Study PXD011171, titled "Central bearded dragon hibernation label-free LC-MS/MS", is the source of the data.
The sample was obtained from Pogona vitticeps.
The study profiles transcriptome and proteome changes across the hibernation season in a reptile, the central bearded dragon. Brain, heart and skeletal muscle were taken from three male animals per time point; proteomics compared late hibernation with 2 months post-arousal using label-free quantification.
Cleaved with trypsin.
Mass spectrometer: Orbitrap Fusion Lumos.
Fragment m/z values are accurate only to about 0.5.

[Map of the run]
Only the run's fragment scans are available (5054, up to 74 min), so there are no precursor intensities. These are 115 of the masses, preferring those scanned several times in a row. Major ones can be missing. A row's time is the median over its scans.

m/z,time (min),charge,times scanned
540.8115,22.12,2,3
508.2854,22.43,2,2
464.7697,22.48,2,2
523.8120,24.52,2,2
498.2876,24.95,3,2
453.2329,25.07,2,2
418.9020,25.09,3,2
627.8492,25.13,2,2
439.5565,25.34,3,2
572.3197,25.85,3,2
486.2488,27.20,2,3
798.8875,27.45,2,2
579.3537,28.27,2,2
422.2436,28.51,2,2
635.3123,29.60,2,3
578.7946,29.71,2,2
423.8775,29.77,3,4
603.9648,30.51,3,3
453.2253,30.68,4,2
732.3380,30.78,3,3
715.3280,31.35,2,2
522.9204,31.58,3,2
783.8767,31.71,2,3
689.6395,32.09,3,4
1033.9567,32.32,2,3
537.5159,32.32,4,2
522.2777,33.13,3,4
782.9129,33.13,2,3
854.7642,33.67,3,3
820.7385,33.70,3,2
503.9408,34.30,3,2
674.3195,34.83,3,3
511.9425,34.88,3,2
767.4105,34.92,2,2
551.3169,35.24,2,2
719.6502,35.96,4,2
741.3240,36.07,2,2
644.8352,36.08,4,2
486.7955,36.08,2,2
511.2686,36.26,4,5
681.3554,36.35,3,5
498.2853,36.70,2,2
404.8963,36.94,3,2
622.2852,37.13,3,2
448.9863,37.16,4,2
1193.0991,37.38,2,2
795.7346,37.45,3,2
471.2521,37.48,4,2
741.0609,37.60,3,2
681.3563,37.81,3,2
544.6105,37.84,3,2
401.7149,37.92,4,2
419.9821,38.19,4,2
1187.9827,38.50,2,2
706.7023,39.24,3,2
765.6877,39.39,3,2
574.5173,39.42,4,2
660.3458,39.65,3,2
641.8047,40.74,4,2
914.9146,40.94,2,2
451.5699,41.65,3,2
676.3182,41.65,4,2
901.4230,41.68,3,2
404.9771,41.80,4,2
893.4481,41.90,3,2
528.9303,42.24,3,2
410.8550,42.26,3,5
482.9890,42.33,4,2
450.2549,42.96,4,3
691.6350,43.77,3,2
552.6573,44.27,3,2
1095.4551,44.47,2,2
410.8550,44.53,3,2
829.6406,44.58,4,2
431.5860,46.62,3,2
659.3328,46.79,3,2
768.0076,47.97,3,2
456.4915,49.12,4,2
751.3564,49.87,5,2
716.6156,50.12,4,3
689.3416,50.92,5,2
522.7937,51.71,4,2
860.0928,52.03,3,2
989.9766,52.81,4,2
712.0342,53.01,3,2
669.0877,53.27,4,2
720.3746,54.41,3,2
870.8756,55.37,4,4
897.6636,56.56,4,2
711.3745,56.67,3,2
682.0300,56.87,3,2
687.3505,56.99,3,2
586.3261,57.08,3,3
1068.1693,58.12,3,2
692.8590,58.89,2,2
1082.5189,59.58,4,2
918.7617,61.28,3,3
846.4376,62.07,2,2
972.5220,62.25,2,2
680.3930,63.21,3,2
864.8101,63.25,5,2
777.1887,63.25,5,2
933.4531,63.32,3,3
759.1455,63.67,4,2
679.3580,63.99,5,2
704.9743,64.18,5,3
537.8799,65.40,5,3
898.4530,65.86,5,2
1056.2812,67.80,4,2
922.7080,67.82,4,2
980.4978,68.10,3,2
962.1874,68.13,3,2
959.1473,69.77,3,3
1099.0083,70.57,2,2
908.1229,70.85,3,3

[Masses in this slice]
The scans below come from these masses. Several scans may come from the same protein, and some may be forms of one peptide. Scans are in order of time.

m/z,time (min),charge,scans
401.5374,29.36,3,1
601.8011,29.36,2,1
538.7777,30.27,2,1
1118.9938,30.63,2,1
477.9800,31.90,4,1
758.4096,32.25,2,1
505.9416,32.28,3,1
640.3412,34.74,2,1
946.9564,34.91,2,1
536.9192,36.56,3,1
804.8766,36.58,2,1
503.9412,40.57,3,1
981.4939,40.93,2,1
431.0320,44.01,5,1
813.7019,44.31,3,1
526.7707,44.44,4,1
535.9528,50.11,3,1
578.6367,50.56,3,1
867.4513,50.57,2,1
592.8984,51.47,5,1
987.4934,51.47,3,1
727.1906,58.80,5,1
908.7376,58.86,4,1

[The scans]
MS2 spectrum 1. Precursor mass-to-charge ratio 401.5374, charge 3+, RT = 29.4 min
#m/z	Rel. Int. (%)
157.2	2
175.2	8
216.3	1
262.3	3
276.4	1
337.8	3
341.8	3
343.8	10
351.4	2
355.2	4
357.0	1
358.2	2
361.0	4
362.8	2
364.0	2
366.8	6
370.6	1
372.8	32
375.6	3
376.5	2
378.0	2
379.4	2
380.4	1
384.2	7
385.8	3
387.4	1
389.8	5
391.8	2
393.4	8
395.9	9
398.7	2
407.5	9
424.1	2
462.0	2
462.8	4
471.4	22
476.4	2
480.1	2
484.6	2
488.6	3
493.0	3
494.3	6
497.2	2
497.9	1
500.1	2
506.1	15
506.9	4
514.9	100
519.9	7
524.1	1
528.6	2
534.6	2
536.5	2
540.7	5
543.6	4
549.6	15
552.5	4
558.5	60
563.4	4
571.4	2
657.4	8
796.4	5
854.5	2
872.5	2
Fragment ions:
175.2 y1 +R
393.4 y3 +MS
494.3 y4 +T
657.4 y5 +Y
407.5 y6++ +R
558.5 y9++ +SSK
372.8 y9+++
355.2 b6++
796.4 y6-NH3
549.6 y9-H2O++
343.8 y8+++ or b9+++
471.4 y7++ or b8++
506.1 y8-H2O++ or b9-H2O++
514.9 y8++ or b9++
395.9 prec-H2O+++
Potential peptides: {"SSSKRYTMSR": 0.99}
Source protein: Band 4.1-like protein 1 isoform X2 (EPB41L1, A0ABM5G5Z9)

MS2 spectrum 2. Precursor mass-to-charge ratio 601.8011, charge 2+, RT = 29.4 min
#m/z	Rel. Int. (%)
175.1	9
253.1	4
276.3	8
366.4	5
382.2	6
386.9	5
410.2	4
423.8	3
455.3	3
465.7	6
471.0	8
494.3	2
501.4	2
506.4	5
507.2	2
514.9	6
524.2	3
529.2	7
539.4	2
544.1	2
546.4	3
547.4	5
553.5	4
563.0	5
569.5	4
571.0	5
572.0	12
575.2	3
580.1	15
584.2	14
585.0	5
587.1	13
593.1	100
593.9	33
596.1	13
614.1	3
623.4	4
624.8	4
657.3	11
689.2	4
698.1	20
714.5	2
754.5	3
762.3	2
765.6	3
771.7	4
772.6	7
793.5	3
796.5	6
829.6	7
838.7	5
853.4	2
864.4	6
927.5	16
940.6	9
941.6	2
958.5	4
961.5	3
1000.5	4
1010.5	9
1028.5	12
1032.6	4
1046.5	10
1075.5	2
Fragment ions:
494.3 y4
657.3 y5 +Y
546.4 b5
796.5 y6-NH3
1000.5 a9
175.1 b2 or y1
1010.5 b9-H2O or y8-H2O
1028.5 y8 or b9
593.1 prec-H2O++
Potential peptides: {"SSSKRYTMSR": 0.98}
Source protein: Band 4.1-like protein 1 isoform X2 (EPB41L1, A0ABM5G5Z9)

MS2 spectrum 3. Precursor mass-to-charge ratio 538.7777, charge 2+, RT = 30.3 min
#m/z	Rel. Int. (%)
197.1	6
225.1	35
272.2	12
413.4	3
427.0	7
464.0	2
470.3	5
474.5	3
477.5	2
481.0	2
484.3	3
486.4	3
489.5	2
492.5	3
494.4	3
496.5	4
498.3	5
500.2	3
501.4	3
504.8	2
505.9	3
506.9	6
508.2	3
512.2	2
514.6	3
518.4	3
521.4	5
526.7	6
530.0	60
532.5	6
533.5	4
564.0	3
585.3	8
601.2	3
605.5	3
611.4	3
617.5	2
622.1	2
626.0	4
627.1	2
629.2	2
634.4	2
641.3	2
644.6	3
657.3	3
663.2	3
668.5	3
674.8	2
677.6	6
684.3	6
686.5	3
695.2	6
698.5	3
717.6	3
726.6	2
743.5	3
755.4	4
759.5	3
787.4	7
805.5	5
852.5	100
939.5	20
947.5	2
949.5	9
Fragment ions:
272.2 y2 +PR
498.3 y4 +PE
585.3 y5 +S
684.3 y6 +V
755.4 y7 +A
852.5 y8 +P
939.5 y9 +S
225.1 b2 +HS
805.5 b8
787.4 b8-H2O
197.1 a2
530.0 prec-H2O++
Potential peptides: {"HSPAVSPEPR": 0.99}
Source protein: Chromosome alignment-maintaining phosphoprotein 1 (CHAMP1, A0A6J0STF8)

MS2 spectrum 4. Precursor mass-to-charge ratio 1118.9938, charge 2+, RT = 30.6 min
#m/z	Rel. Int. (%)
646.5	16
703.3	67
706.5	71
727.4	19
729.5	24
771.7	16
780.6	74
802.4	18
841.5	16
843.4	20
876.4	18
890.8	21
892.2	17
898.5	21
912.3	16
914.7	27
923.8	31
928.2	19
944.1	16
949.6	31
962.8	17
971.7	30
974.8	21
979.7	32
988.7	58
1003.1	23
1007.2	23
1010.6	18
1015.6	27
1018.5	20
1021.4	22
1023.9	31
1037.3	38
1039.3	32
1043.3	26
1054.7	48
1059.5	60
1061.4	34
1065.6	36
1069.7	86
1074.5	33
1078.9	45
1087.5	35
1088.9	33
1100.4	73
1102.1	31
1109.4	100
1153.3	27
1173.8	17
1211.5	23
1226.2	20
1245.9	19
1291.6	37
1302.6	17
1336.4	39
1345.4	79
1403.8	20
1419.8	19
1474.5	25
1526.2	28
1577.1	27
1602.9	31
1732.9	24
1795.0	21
Fragment ions:
729.5 b7
843.4 b8 +N
914.7 b9 +A
1015.6 b10 +T
1302.6 b13 +TGE
1403.8 b14 +T
1474.5 b15 +A
802.4 b16++ +E
1732.9 b17 +E
988.7 b19++ +NE
1023.9 b20++ +A
Potential peptides: {"KASKNAENATTGETAEENEAGD": 0.99}
Source protein: Proliferation-associated protein 2G4 (PA2G4, A0A6J0STW9)

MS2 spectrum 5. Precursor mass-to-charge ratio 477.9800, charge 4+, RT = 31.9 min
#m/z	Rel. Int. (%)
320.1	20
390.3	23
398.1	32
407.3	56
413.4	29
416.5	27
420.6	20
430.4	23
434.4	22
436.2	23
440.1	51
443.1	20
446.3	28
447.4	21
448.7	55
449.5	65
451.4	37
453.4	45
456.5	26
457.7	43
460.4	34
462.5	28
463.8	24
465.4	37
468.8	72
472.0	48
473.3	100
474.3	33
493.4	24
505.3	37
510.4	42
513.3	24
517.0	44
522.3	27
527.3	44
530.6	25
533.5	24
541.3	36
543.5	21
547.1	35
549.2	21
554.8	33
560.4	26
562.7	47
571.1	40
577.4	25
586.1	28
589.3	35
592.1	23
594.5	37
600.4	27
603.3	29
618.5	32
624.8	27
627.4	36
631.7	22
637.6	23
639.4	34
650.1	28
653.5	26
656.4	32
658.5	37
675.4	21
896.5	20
Fragment ions:
440.1 y4
577.4 y5 +H
448.7 y8++ +AM(ox)T
505.3 y9++ +I
562.7 y10++ +D
627.4 y11++ +E
594.5 y16+++
527.3 b5
656.4 b6 +E
413.4 y7++ or b3
896.5 y8 or b16++
Potential peptides: {"QRQGGEEDIAM(ox)THGHKV": 0.99}
Source protein: Septin (SEPT2, A0A6J0T064)

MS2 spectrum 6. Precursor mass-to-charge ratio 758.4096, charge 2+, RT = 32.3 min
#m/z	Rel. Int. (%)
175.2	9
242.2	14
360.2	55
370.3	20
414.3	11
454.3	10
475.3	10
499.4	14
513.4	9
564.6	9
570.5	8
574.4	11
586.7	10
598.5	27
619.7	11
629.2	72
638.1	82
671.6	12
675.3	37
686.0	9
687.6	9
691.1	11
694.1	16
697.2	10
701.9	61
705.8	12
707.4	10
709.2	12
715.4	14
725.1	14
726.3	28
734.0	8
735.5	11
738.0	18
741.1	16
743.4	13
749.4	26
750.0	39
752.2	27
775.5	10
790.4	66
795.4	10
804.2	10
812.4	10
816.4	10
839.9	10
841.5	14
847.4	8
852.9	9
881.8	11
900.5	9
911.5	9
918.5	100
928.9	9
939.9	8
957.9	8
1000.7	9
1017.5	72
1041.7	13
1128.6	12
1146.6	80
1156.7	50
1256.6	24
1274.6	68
Fragment ions:
175.2 y1 +R
360.2 y3 +GQ
475.3 y4 +D
574.4 y5 +V
675.3 y6 +T
790.4 y7 +D
918.5 y8 +K
1017.5 y9 +V
1146.6 y10 +E
1274.6 y11 +Q
638.1 y11++
701.9 y12++ +K
242.2 b2 +LK
370.3 b3 +Q
499.4 b4 +E
598.5 b5 +V
841.5 b7 +KD
1041.7 b9 +TV
1156.7 b10 +D
900.5 y8-H2O
1256.6 y11-H2O
1128.6 y10-H2O or a10
749.4 prec-H2O++
Potential peptides: {"LKQEVKDTVDGQR": 0.99}
Source protein: GRIP1-associated protein 1 isoform X1 (GRIPAP1, A0ABM5FPX1)

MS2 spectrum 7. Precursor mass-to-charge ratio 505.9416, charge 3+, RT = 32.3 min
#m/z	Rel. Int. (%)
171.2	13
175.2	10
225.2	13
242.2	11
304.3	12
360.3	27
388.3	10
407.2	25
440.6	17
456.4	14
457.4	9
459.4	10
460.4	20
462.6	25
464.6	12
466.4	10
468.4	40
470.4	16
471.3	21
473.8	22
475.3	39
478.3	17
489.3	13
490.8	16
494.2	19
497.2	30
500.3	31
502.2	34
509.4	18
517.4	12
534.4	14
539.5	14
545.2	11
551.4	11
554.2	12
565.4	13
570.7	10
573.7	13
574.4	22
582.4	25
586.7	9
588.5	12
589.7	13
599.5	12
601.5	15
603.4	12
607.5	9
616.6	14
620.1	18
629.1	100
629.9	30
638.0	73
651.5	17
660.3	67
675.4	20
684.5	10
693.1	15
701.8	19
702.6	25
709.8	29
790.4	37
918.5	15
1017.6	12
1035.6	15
Same neutral mass as scan 6, at another charge and at about the same time. Shared peaks include that scan's y3, y4, y5, y6, y7, y8, y9 and y11++.
Fragment ions:
175.2 y1 +R
360.3 y3 +GQ
475.3 y4 +D
574.4 y5 +V
675.4 y6 +T
790.4 y7 +D
918.5 y8 +K
1017.6 y9 +V
509.4 y9++
638.0 y11++ +QE
468.4 y12+++ +K
242.2 b2 +LK
607.5 b11++
225.2 b2-NH3
500.3 prec-H2O+++
Potential peptides: {"LKQEVKDTVDGQR": 0.99}
Source protein: GRIP1-associated protein 1 isoform X1 (GRIPAP1, A0ABM5FPX1)

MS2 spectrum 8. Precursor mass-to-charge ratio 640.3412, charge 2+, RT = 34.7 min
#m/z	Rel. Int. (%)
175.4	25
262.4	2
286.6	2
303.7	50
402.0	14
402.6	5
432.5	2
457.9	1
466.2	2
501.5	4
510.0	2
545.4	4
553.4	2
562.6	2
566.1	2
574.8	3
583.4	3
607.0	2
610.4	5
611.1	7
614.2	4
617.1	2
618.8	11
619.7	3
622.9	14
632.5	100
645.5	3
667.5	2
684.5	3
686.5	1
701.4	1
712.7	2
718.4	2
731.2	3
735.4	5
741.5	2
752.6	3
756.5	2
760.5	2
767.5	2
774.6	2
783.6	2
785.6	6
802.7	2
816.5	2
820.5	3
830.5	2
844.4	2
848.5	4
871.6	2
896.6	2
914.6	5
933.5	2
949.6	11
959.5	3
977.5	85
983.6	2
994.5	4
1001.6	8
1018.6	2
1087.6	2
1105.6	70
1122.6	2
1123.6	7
Fragment ions:
432.5 y3 +EKR
545.4 y4 +I
802.7 y6 +TR
402.0 y6++
510.0 y8++ +SE
583.4 y9++ +F
735.4 b7
848.5 b8 +I
977.5 b9 +E
1105.6 b10 +K
684.5 y5-NH3
785.6 y6-NH3
914.6 y7-NH3
1001.6 y8-NH3
718.4 b7-NH3
830.5 b8-H2O
959.5 b9-H2O
1087.6 b10-H2O
820.5 a8
949.6 a9
Potential peptides: {"GGFSETRIEKR": 0.99}
Source protein: Band 4.1-like protein 1 isoform X2 (EPB41L1, A0ABM5G5Z9)

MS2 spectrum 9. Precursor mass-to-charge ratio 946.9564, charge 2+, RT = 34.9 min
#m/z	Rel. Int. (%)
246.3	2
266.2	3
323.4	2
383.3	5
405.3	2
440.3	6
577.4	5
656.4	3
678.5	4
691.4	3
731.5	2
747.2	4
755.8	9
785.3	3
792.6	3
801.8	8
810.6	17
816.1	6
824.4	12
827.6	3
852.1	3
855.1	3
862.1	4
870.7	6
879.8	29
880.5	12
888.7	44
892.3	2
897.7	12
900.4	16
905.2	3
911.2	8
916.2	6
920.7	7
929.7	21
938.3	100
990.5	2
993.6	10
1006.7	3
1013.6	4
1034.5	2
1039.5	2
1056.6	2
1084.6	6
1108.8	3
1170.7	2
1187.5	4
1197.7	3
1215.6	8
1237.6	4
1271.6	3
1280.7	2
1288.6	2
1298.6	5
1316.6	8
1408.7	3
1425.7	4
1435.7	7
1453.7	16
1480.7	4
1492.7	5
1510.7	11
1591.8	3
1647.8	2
Against scan 5, this peptide measures about 15.99 Da lighter. The peaks in common include scan 5's b6, y4 and y5.
Fragment ions:
246.3 y2 +KV
383.3 y3 +H
440.3 y4 +G
577.4 y5 +H
678.5 y6 +T
880.5 y8 +AM
993.6 y9 +I
1108.8 y10 +D
1237.6 y11 +E
1480.7 y14 +GGE
656.4 b6
785.3 b7 +E
900.4 b8 +D
1013.6 b9 +I
1084.6 b10 +A
1215.6 b11 +M
1316.6 b12 +T
1453.7 b13 +H
1510.7 b14 +G
755.8 b14++
1647.8 b15 +H
824.4 b15++
888.7 b16++ +K
1591.8 y15-NH3
1298.6 b12-H2O
1435.7 b13-H2O
1492.7 b14-H2O
1056.6 a10
1425.7 a13
938.3 prec-H2O++
Potential peptides: {"QRQGGEEDIAMTHGHKV": 0.99}
Source protein: Septin (SEPT2, A0A6J0T064)

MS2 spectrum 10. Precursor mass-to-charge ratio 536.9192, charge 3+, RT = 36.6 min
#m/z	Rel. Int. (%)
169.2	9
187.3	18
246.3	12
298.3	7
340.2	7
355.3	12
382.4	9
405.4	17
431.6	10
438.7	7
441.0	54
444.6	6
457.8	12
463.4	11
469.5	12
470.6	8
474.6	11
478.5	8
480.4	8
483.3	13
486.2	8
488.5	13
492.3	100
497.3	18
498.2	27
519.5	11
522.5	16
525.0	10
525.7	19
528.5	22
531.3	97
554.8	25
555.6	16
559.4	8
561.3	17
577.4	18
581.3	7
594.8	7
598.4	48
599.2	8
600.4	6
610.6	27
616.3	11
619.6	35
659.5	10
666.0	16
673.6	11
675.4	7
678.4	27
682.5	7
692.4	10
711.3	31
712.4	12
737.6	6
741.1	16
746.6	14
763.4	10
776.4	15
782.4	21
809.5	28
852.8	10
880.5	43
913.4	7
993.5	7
Relative to scan 9, this peptide measures about 284.16 Da lighter. The peaks in common include scan 9's y2, y5, y6, y8 and y9. Moved by the same mass, divided by the ion's charge: that scan's b8 to 616.3 (b6 here), b15++ to 682.5 (b13++ here), b16++ to 746.6 (b14++ here).
Fragment ions:
246.3 y2 +KV
577.4 y5 +HGH
678.4 y6 +T
809.5 y7 +M
405.4 y7++
880.5 y8 +A
441.0 y8++
993.5 y9 +I
497.3 y9++
554.8 y10++ +D
619.6 y11++ +E
741.1 y14++ +GGE
616.3 b6
682.5 b13++
746.6 b14++ +K
498.2 b14+++
559.4 y5-H2O
483.3 b5-H2O
598.4 b6-H2O
711.3 b7-H2O
782.4 b8-H2O
913.4 b9-H2O
673.6 b13-H2O++
737.6 b14-H2O++
531.3 prec-H2O+++
Potential peptides: {"QGGEEDIAMTHGHKV": 0.99}
Source protein: Septin (SEPT2, A0A6J0T064)

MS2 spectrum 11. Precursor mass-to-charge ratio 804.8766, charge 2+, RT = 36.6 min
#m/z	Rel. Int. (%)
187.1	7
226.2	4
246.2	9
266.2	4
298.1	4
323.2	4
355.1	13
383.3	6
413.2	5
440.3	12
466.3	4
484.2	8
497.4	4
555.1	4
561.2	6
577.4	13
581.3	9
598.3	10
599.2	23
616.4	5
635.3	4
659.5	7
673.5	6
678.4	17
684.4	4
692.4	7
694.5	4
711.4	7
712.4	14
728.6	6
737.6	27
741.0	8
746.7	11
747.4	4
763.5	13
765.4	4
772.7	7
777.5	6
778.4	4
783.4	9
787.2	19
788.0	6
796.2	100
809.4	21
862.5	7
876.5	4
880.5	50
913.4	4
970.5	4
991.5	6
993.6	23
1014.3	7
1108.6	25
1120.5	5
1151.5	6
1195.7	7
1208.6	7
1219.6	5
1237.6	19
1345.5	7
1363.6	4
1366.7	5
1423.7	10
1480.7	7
Same neutral mass as scan 10, in a different charge state and at about the same time. Shared peaks include scan 10's y2, y5, y6, y7, y8, y9, y9++ and y14++.
Fragment ions:
246.2 y2 +KV
383.3 y3 +H
440.3 y4 +G
577.4 y5 +H
678.4 y6 +T
809.4 y7 +M
880.5 y8 +A
993.6 y9 +I
497.4 y9++
1108.6 y10 +D
1237.6 y11 +E
1366.7 y12 +E
1423.7 y13 +G
712.4 y13++
1480.7 y14 +G
741.0 y14++
616.4 b6
1363.6 b13
746.7 b14++ +K
862.5 y8-H2O
1219.6 y11-H2O
226.2 b3-NH3
355.1 b4-NH3
484.2 b5-NH3
598.3 b6-H2O
599.2 b6-NH3
711.4 b7-H2O
783.4 b8-NH3
913.4 b9-H2O
1151.5 b11-H2O
1208.6 b12-H2O
1345.5 b13-H2O
796.2 prec-H2O++
Potential peptides: {"QGGEEDIAMTHGHKV": 0.99}
Source protein: Septin (SEPT2, A0A6J0T064)

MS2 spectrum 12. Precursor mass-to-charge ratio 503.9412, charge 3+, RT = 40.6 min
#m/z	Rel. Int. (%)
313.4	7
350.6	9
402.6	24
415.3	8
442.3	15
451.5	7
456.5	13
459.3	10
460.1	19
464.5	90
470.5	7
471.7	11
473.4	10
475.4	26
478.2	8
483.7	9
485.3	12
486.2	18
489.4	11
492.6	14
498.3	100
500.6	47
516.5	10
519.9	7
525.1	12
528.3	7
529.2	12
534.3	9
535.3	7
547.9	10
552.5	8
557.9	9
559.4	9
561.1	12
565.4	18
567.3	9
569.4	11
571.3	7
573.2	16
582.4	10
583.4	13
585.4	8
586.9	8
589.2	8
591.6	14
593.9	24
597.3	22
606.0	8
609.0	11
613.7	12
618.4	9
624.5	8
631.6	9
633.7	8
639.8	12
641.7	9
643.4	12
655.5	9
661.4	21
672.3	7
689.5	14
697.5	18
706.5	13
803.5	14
Fragment ions:
706.5 y6
803.5 y7 +P
655.5 y11++
442.3 b4
552.5 b5-H2O
582.4 b10++ or y10-H2O++
591.6 y10++ or y5
498.3 prec-H2O+++
Potential peptides: {"EAKLQHPDMLVTK": 0.99}
Source protein: Band 4.1-like protein 1 isoform X2 (EPB41L1, A0ABM5G5Z9)

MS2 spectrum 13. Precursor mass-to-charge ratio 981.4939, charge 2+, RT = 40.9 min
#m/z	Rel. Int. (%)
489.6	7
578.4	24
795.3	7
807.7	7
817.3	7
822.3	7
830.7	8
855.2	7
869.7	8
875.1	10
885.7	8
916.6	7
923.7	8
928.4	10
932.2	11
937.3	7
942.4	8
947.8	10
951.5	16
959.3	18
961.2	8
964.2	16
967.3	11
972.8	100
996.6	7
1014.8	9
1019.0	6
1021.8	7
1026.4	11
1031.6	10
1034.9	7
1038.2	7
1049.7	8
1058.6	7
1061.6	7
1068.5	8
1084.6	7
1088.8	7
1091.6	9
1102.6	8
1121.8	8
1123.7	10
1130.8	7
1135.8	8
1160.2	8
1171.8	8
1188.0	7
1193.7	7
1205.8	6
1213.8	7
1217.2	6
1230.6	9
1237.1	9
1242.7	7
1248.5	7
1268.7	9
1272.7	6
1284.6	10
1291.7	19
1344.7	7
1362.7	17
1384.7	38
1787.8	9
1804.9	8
Fragment ions:
578.4 y5
875.1 y16++
932.2 y17++ +N
869.7 b9
1384.7 b13
1787.8 b17
1291.7 y11-NH3
1362.7 y12-NH3
830.7 b15++ or y15-H2O++
972.8 prec-H2O++
Potential peptides: {"VNAANIATNDERDKFAGR": 0.90}
Source protein: Sodium/potassium-transporting ATPase subunit beta (ATP1B2, A0ABM5EJF7)

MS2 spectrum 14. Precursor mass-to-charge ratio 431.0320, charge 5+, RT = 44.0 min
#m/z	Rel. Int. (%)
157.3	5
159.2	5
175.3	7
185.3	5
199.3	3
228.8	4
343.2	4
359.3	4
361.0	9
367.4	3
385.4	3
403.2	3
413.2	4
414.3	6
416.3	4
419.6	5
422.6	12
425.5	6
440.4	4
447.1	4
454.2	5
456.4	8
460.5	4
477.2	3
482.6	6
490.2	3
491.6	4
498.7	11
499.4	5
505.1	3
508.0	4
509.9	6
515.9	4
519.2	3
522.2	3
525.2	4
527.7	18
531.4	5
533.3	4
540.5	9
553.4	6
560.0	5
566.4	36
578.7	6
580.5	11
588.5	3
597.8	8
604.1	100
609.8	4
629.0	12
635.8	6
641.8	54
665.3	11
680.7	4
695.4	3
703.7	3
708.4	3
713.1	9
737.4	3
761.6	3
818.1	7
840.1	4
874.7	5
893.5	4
Fragment ions:
477.2 y4
361.0 y6++ +RS
498.7 y8++ +FE
580.5 y9++ +Y
629.0 y10++ +P
713.1 y12++ +PA
527.7 y13+++ +R
566.4 y14+++ +D
604.1 y15+++ +I
641.8 y16+++ +L
665.3 y17+++ +A
159.2 b2 +AS
343.2 b4 +AL
456.4 b5 +I
Potential peptides: {"ASALIDRPAPYFERSSSKR": 0.99}
Source protein: Band 4.1-like protein 1 isoform X2 (EPB41L1, A0ABM5G5Z9)

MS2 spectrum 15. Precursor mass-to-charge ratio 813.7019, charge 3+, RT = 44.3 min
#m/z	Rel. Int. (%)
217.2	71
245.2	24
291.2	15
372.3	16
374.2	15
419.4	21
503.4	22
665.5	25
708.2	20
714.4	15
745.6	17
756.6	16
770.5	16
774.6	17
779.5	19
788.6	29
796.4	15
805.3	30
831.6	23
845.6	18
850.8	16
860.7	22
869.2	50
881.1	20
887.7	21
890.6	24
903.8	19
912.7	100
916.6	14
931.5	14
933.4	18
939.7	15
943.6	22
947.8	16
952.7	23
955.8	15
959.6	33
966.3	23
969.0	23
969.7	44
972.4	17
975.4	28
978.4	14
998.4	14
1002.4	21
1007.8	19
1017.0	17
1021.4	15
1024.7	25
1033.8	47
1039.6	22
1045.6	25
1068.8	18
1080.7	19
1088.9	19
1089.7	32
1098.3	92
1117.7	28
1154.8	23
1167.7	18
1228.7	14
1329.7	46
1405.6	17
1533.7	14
Fragment ions: none made
Potential peptides: no reliable match

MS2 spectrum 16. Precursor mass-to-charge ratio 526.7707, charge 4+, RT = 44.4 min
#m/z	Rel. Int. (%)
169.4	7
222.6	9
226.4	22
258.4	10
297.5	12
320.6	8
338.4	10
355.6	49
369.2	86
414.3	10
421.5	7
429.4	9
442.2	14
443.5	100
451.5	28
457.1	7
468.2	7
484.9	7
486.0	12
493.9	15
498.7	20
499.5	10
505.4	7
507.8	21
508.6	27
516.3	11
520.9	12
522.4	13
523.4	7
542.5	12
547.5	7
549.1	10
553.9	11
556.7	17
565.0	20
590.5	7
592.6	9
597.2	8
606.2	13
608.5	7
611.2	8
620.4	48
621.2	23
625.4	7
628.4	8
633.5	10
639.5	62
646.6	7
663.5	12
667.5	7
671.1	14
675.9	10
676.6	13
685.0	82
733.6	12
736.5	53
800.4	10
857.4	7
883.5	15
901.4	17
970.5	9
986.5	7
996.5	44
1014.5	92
Fragment ions:
443.5 y4
542.5 y5 +V
639.5 y6 +P
736.5 y7 +P
516.3 b5
663.5 b6 +F
800.4 b7 +H
901.4 b8 +T
1014.5 b9 +I
507.8 b9++
620.4 b11++ +PQ
685.0 b12++ +E
733.6 b13++ +P
883.5 b8-H2O
996.5 b9-H2O
547.5 b10-H2O++
675.9 b12-H2O++
970.5 b18-H2O++
522.4 prec-H2O++++
Potential peptides: {"ASGHYFHTIPQEPPVPAQK": 0.99}
Source protein: Reticulon (RTN3, A0ABM5F440)

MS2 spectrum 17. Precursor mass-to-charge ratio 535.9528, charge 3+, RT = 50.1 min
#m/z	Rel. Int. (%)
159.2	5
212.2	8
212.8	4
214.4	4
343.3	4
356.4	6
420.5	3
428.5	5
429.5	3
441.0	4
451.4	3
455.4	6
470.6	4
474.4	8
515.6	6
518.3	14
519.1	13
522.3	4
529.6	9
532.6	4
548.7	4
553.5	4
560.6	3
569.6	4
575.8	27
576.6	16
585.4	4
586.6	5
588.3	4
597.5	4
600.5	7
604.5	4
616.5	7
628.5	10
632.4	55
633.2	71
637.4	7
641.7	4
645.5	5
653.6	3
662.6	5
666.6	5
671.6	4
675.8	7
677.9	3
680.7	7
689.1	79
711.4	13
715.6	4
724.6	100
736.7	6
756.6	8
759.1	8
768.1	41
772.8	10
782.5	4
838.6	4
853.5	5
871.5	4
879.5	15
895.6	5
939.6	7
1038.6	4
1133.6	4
Fragment ions:
451.4 y3 +FER
711.4 y5 +PY
782.5 y6 +A
879.5 y7 +P
518.3 y8++ +R
575.8 y9++ +D
632.4 y10++ +I
689.1 y11++ +L
724.6 y12++ +A
768.1 y13++ +S
159.2 b2 +AS
343.3 b4 +AL
895.6 b9
212.2 b3-H2O
Potential peptides: {"ASALIDRPAPYFER": 0.99}
Source protein: Band 4.1-like protein 1 isoform X2 (EPB41L1, A0ABM5G5Z9)

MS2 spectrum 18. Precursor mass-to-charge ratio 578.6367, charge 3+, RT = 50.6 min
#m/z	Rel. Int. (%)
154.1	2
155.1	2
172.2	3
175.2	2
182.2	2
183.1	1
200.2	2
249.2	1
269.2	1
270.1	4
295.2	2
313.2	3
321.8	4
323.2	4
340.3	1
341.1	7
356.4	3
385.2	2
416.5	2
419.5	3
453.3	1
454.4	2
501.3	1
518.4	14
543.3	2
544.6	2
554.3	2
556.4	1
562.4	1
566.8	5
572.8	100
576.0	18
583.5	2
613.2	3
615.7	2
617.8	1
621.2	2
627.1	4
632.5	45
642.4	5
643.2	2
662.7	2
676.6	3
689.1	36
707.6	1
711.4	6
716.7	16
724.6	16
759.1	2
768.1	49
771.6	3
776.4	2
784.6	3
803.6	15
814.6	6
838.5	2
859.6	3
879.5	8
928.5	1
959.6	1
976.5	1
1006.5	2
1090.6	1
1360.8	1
Relative to scan 17, this peptide measures about 128.05 Da heavier. Shared peaks include that scan's y5, y7, y8++, y9++, y10++, y11++, y12++ and y13++.
Fragment ions:
711.4 y5
356.4 y5++
879.5 y7 +PA
518.4 y8++ +R
576.0 y9++ +D
632.5 y10++ +I
689.1 y11++ +L
724.6 y12++ +A
768.1 y13++ +S
803.6 y14++ +A
200.2 b2 +QA
642.4 b12++
566.8 y9-H2O++
182.2 b2-H2O
270.1 b3-NH3
771.6 b14-H2O++
172.2 a2
572.8 prec-H2O+++
Potential peptides: {"QASALIDRPAPYFER": 0.99}
Source protein: Band 4.1-like protein 1 isoform X2 (EPB41L1, A0ABM5G5Z9)

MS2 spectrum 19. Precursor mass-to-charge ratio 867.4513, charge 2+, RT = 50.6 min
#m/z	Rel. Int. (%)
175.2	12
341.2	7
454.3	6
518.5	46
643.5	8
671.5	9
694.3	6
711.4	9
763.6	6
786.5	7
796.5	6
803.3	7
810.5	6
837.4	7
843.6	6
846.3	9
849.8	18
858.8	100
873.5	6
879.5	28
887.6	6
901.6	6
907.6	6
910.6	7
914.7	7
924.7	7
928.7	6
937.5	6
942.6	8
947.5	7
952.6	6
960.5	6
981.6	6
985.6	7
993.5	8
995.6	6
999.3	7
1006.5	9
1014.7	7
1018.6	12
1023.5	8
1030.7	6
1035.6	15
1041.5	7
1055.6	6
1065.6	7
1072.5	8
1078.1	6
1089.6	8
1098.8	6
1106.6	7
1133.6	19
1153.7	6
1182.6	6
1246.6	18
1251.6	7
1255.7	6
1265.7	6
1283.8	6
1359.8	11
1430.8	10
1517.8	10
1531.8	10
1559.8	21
The same neutral mass as scan 18, at another charge and at about the same time. Shared peaks include scan 18's y5, y7 and y8++.
Fragment ions:
175.2 y1 +R
711.4 y5
879.5 y7 +PA
1035.6 y8 +R
518.5 y8++
952.6 b9
1023.5 b10 +A
1283.8 b12 +PY
1430.8 b13 +F
1559.8 b14 +E
694.3 y5-NH3
1018.6 y8-NH3
1133.6 y9-NH3
1359.8 y11-NH3
1517.8 y13-NH3
341.2 b4-NH3
454.3 b5-NH3
1006.5 b10-NH3
1265.7 b12-H2O
671.5 a7
924.7 a9
995.6 a10
1255.7 a12
1531.8 a14
858.8 prec-H2O++
Potential peptides: {"QASALIDRPAPYFER": 0.99}
Source protein: Band 4.1-like protein 1 isoform X2 (EPB41L1, A0ABM5G5Z9)

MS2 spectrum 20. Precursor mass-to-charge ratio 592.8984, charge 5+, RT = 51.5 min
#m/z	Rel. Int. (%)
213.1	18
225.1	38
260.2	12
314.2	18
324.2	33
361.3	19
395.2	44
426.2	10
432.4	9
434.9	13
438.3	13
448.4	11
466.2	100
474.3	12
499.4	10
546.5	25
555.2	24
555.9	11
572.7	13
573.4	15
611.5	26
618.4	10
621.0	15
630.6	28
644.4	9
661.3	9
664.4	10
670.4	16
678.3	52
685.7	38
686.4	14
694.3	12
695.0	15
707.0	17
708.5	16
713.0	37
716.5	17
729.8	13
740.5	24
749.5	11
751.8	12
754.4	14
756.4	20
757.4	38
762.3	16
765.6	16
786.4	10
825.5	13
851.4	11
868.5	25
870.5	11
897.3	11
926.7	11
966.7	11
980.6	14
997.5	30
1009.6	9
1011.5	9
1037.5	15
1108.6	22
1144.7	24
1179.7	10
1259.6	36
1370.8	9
Fragment ions:
260.2 y2 +IK
361.3 y3 +T
474.3 y4 +L
611.5 y5 +H
740.5 y6 +E
868.5 y7 +Q
434.9 y7++
997.5 y8 +E
499.4 y8++
1144.7 y9 +F
1259.6 y10 +D
765.6 y13++ +AAQ
926.7 y16++ +PPQ
713.0 y18+++ +QR
225.1 b2 +SH
324.2 b3 +V
395.2 b4 +A
466.2 b5 +A
678.3 b7 +PD
825.5 b8 +F
716.5 b13++
751.8 b14++ +A
438.3 a5
851.4 b16++ or y7-NH3
Potential peptides: {"SHVAAPDFQRPPQAAQDFEQEHLTIK": 0.99}
Source protein: Reticulon (RTN3, A0ABM5F440)

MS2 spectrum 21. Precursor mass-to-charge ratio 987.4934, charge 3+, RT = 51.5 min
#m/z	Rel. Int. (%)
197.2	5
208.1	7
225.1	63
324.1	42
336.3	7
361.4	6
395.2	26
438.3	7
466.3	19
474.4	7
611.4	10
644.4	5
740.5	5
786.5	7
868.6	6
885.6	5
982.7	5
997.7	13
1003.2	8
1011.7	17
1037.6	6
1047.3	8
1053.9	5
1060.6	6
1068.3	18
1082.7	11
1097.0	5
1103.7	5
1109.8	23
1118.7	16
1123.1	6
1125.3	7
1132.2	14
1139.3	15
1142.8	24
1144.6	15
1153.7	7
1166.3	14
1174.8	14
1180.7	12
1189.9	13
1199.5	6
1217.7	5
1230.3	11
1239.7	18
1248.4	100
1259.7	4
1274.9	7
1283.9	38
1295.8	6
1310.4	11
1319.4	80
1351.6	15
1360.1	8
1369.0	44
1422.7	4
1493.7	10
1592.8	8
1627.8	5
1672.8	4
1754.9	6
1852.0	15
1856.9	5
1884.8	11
The same neutral mass as scan 20, at another charge and at about the same time. Recurring here: scan 20's y3, y4, y5, y6, y7, y8, y9 and y10.
Fragment ions:
361.4 y3 +TIK
474.4 y4 +L
611.4 y5 +H
740.5 y6 +E
868.6 y7 +Q
997.7 y8 +E
1144.6 y9 +F
1259.7 y10 +D
1754.9 y15
1852.0 y16 +P
1199.5 y20++
1248.4 y21++ +P
1283.9 y22++ +A
1319.4 y23++ +A
1369.0 y24++ +V
225.1 b2 +SH
324.1 b3 +V
395.2 b4 +A
466.3 b5 +A
982.7 b18++
1047.3 b19++ +E
1351.6 b24++
1274.9 y22-H2O++
1310.4 y23-H2O++
208.1 b2-NH3
197.2 a2
438.3 a5
Potential peptides: {"SHVAAPDFQRPPQAAQDFEQEHLTIK": 0.99}
Source protein: Reticulon (RTN3, A0ABM5F440)

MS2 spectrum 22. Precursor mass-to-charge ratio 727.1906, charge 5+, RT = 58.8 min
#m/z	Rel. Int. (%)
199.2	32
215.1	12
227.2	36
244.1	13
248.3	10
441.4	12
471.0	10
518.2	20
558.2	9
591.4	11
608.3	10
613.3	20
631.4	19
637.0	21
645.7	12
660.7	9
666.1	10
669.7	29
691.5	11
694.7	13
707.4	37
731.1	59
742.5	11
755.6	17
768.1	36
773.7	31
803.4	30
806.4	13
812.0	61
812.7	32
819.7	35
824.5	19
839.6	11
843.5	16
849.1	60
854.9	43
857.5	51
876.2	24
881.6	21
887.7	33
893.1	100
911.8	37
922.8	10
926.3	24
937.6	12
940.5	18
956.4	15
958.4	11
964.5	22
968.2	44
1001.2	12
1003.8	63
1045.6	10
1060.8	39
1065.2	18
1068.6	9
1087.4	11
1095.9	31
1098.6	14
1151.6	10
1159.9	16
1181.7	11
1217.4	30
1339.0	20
Fragment ions:
248.3 y2 +TK
591.4 y5 +MLV
803.4 y7 +PD
940.5 y8 +H
471.0 y8++
1068.6 y9 +Q
1181.7 y10 +L
755.6 y13++ +EAK
819.7 y14++ +K
876.2 y15++ +I
911.8 y16++ +A
608.3 y16+++
968.2 y17++ +L
1003.8 y18++ +A
669.7 y18+++
707.4 y19+++ +L
1095.9 y20++ +A
731.1 y20+++
1159.9 y21++ +Q
773.7 y21+++
1217.4 y22++ +D
812.0 y22+++
854.9 y23+++ +Q
1339.0 y24++ +D
893.1 y24+++
964.5 y26+++ +DV
1098.6 y30+++
227.2 b2 +II
441.4 b4 +IT
613.3 b6 +GD
742.5 b7 +E
857.5 b8 +D
956.4 b9 +V
199.2 a2
Potential peptides: {"IIITGDEDVDQDQALALAIKEAKLQHPDMLVTK": 0.99}
Source protein: Band 4.1-like protein 1 isoform X2 (EPB41L1, A0ABM5G5Z9)

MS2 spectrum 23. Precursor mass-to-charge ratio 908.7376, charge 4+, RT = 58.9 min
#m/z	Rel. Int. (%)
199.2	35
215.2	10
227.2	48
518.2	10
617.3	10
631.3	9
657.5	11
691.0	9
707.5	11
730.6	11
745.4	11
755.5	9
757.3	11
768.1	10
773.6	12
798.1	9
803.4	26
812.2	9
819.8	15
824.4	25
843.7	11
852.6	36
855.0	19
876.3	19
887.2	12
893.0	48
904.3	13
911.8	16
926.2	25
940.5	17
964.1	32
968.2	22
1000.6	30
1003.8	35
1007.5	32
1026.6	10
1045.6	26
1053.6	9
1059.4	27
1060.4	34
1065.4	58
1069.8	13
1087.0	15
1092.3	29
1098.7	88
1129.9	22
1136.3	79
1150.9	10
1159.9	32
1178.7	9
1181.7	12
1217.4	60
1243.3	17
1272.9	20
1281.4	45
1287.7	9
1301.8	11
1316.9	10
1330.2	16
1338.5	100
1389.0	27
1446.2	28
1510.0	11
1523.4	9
Same neutral mass as scan 22, at another charge and at about the same time. The peaks in common include that scan's y16++, y17++, y18++, y19+++, y21++, y21+++, y22++ and y24+++.
Fragment ions:
803.4 y7
940.5 y8 +H
1181.7 y10 +LQ
691.0 y12++ +AK
1510.0 y13 +E
755.5 y13++
819.8 y14++ +K
876.3 y15++ +I
911.8 y16++ +A
968.2 y17++ +L
1003.8 y18++ +A
1060.4 y19++ +L
707.5 y19+++
1159.9 y21++ +QA
773.6 y21+++
1217.4 y22++ +D
1281.4 y23++ +Q
893.0 y24+++ +D
926.2 y25+++ +V
1446.2 y26++ +D
1007.5 y27+++ +E
1045.6 y28+++ +D
1136.3 y31+++ +ITG
227.2 b2 +II
1150.9 y21-H2O++
199.2 a2
904.3 prec-H2O++++
Potential peptides: {"IIITGDEDVDQDQALALAIKEAKLQHPDMLVTK": 0.99}
Source protein: Band 4.1-like protein 1 isoform X2 (EPB41L1, A0ABM5G5Z9)

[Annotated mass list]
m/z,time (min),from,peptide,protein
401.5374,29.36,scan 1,SSSKRYTMSR,EPB41L1
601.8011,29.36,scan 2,SSSKRYTMSR,EPB41L1
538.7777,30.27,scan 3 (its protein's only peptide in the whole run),HSPAVSPEPR,CHAMP1 (rests on one peptide)
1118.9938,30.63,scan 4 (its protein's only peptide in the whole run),KASKNAENATTGETAEENEAGD,PA2G4 (rests on one peptide)
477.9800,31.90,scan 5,QRQGGEEDIAM(ox)THGHKV,SEPT2
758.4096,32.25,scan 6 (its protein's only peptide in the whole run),LKQEVKDTVDGQR,GRIPAP1 (rests on one peptide)
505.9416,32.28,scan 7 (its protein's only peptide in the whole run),LKQEVKDTVDGQR,GRIPAP1 (rests on one peptide)
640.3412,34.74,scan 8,GGFSETRIEKR,EPB41L1
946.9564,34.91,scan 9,QRQGGEEDIAMTHGHKV,SEPT2
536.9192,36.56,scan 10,QGGEEDIAMTHGHKV,SEPT2
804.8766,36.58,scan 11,QGGEEDIAMTHGHKV,SEPT2
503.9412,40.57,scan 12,EAKLQHPDMLVTK,EPB41L1
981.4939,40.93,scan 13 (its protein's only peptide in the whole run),VNAANIATNDERDKFAGR,ATP1B2 (rests on one peptide)
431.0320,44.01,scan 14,ASALIDRPAPYFERSSSKR,EPB41L1
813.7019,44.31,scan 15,unknown,-
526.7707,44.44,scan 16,ASGHYFHTIPQEPPVPAQK,RTN3
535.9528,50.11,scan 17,ASALIDRPAPYFER,EPB41L1
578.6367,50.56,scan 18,QASALIDRPAPYFER,EPB41L1
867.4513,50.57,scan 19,QASALIDRPAPYFER,EPB41L1
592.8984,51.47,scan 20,SHVAAPDFQRPPQAAQDFEQEHLTIK,RTN3
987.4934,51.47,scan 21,SHVAAPDFQRPPQAAQDFEQEHLTIK,RTN3
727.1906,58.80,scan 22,IIITGDEDVDQDQALALAIKEAKLQHPDMLVTK,EPB41L1
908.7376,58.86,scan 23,IIITGDEDVDQDQALALAIKEAKLQHPDMLVTK,EPB41L1

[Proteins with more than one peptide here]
- Scans 1, 2, 8, 12, 14, 17, 18, 19, 22 and 23: 7 peptides of Band 4.1-like protein 1 isoform X2 (EPB41L1, A0ABM5G5Z9). These scans cover residues 409-433 and 1829-1872 of its 1893 residues.
- Scans 5, 9, 10 and 11: 2 peptides of Septin (SEPT2, A0A6J0T064). These scans cover residues 347-363 of its 363 residues.
- Scans 16, 20 and 21: 2 peptides of Reticulon (RTN3, A0ABM5F440). These scans cover residues 553-578 and 606-624 of its 871 residues.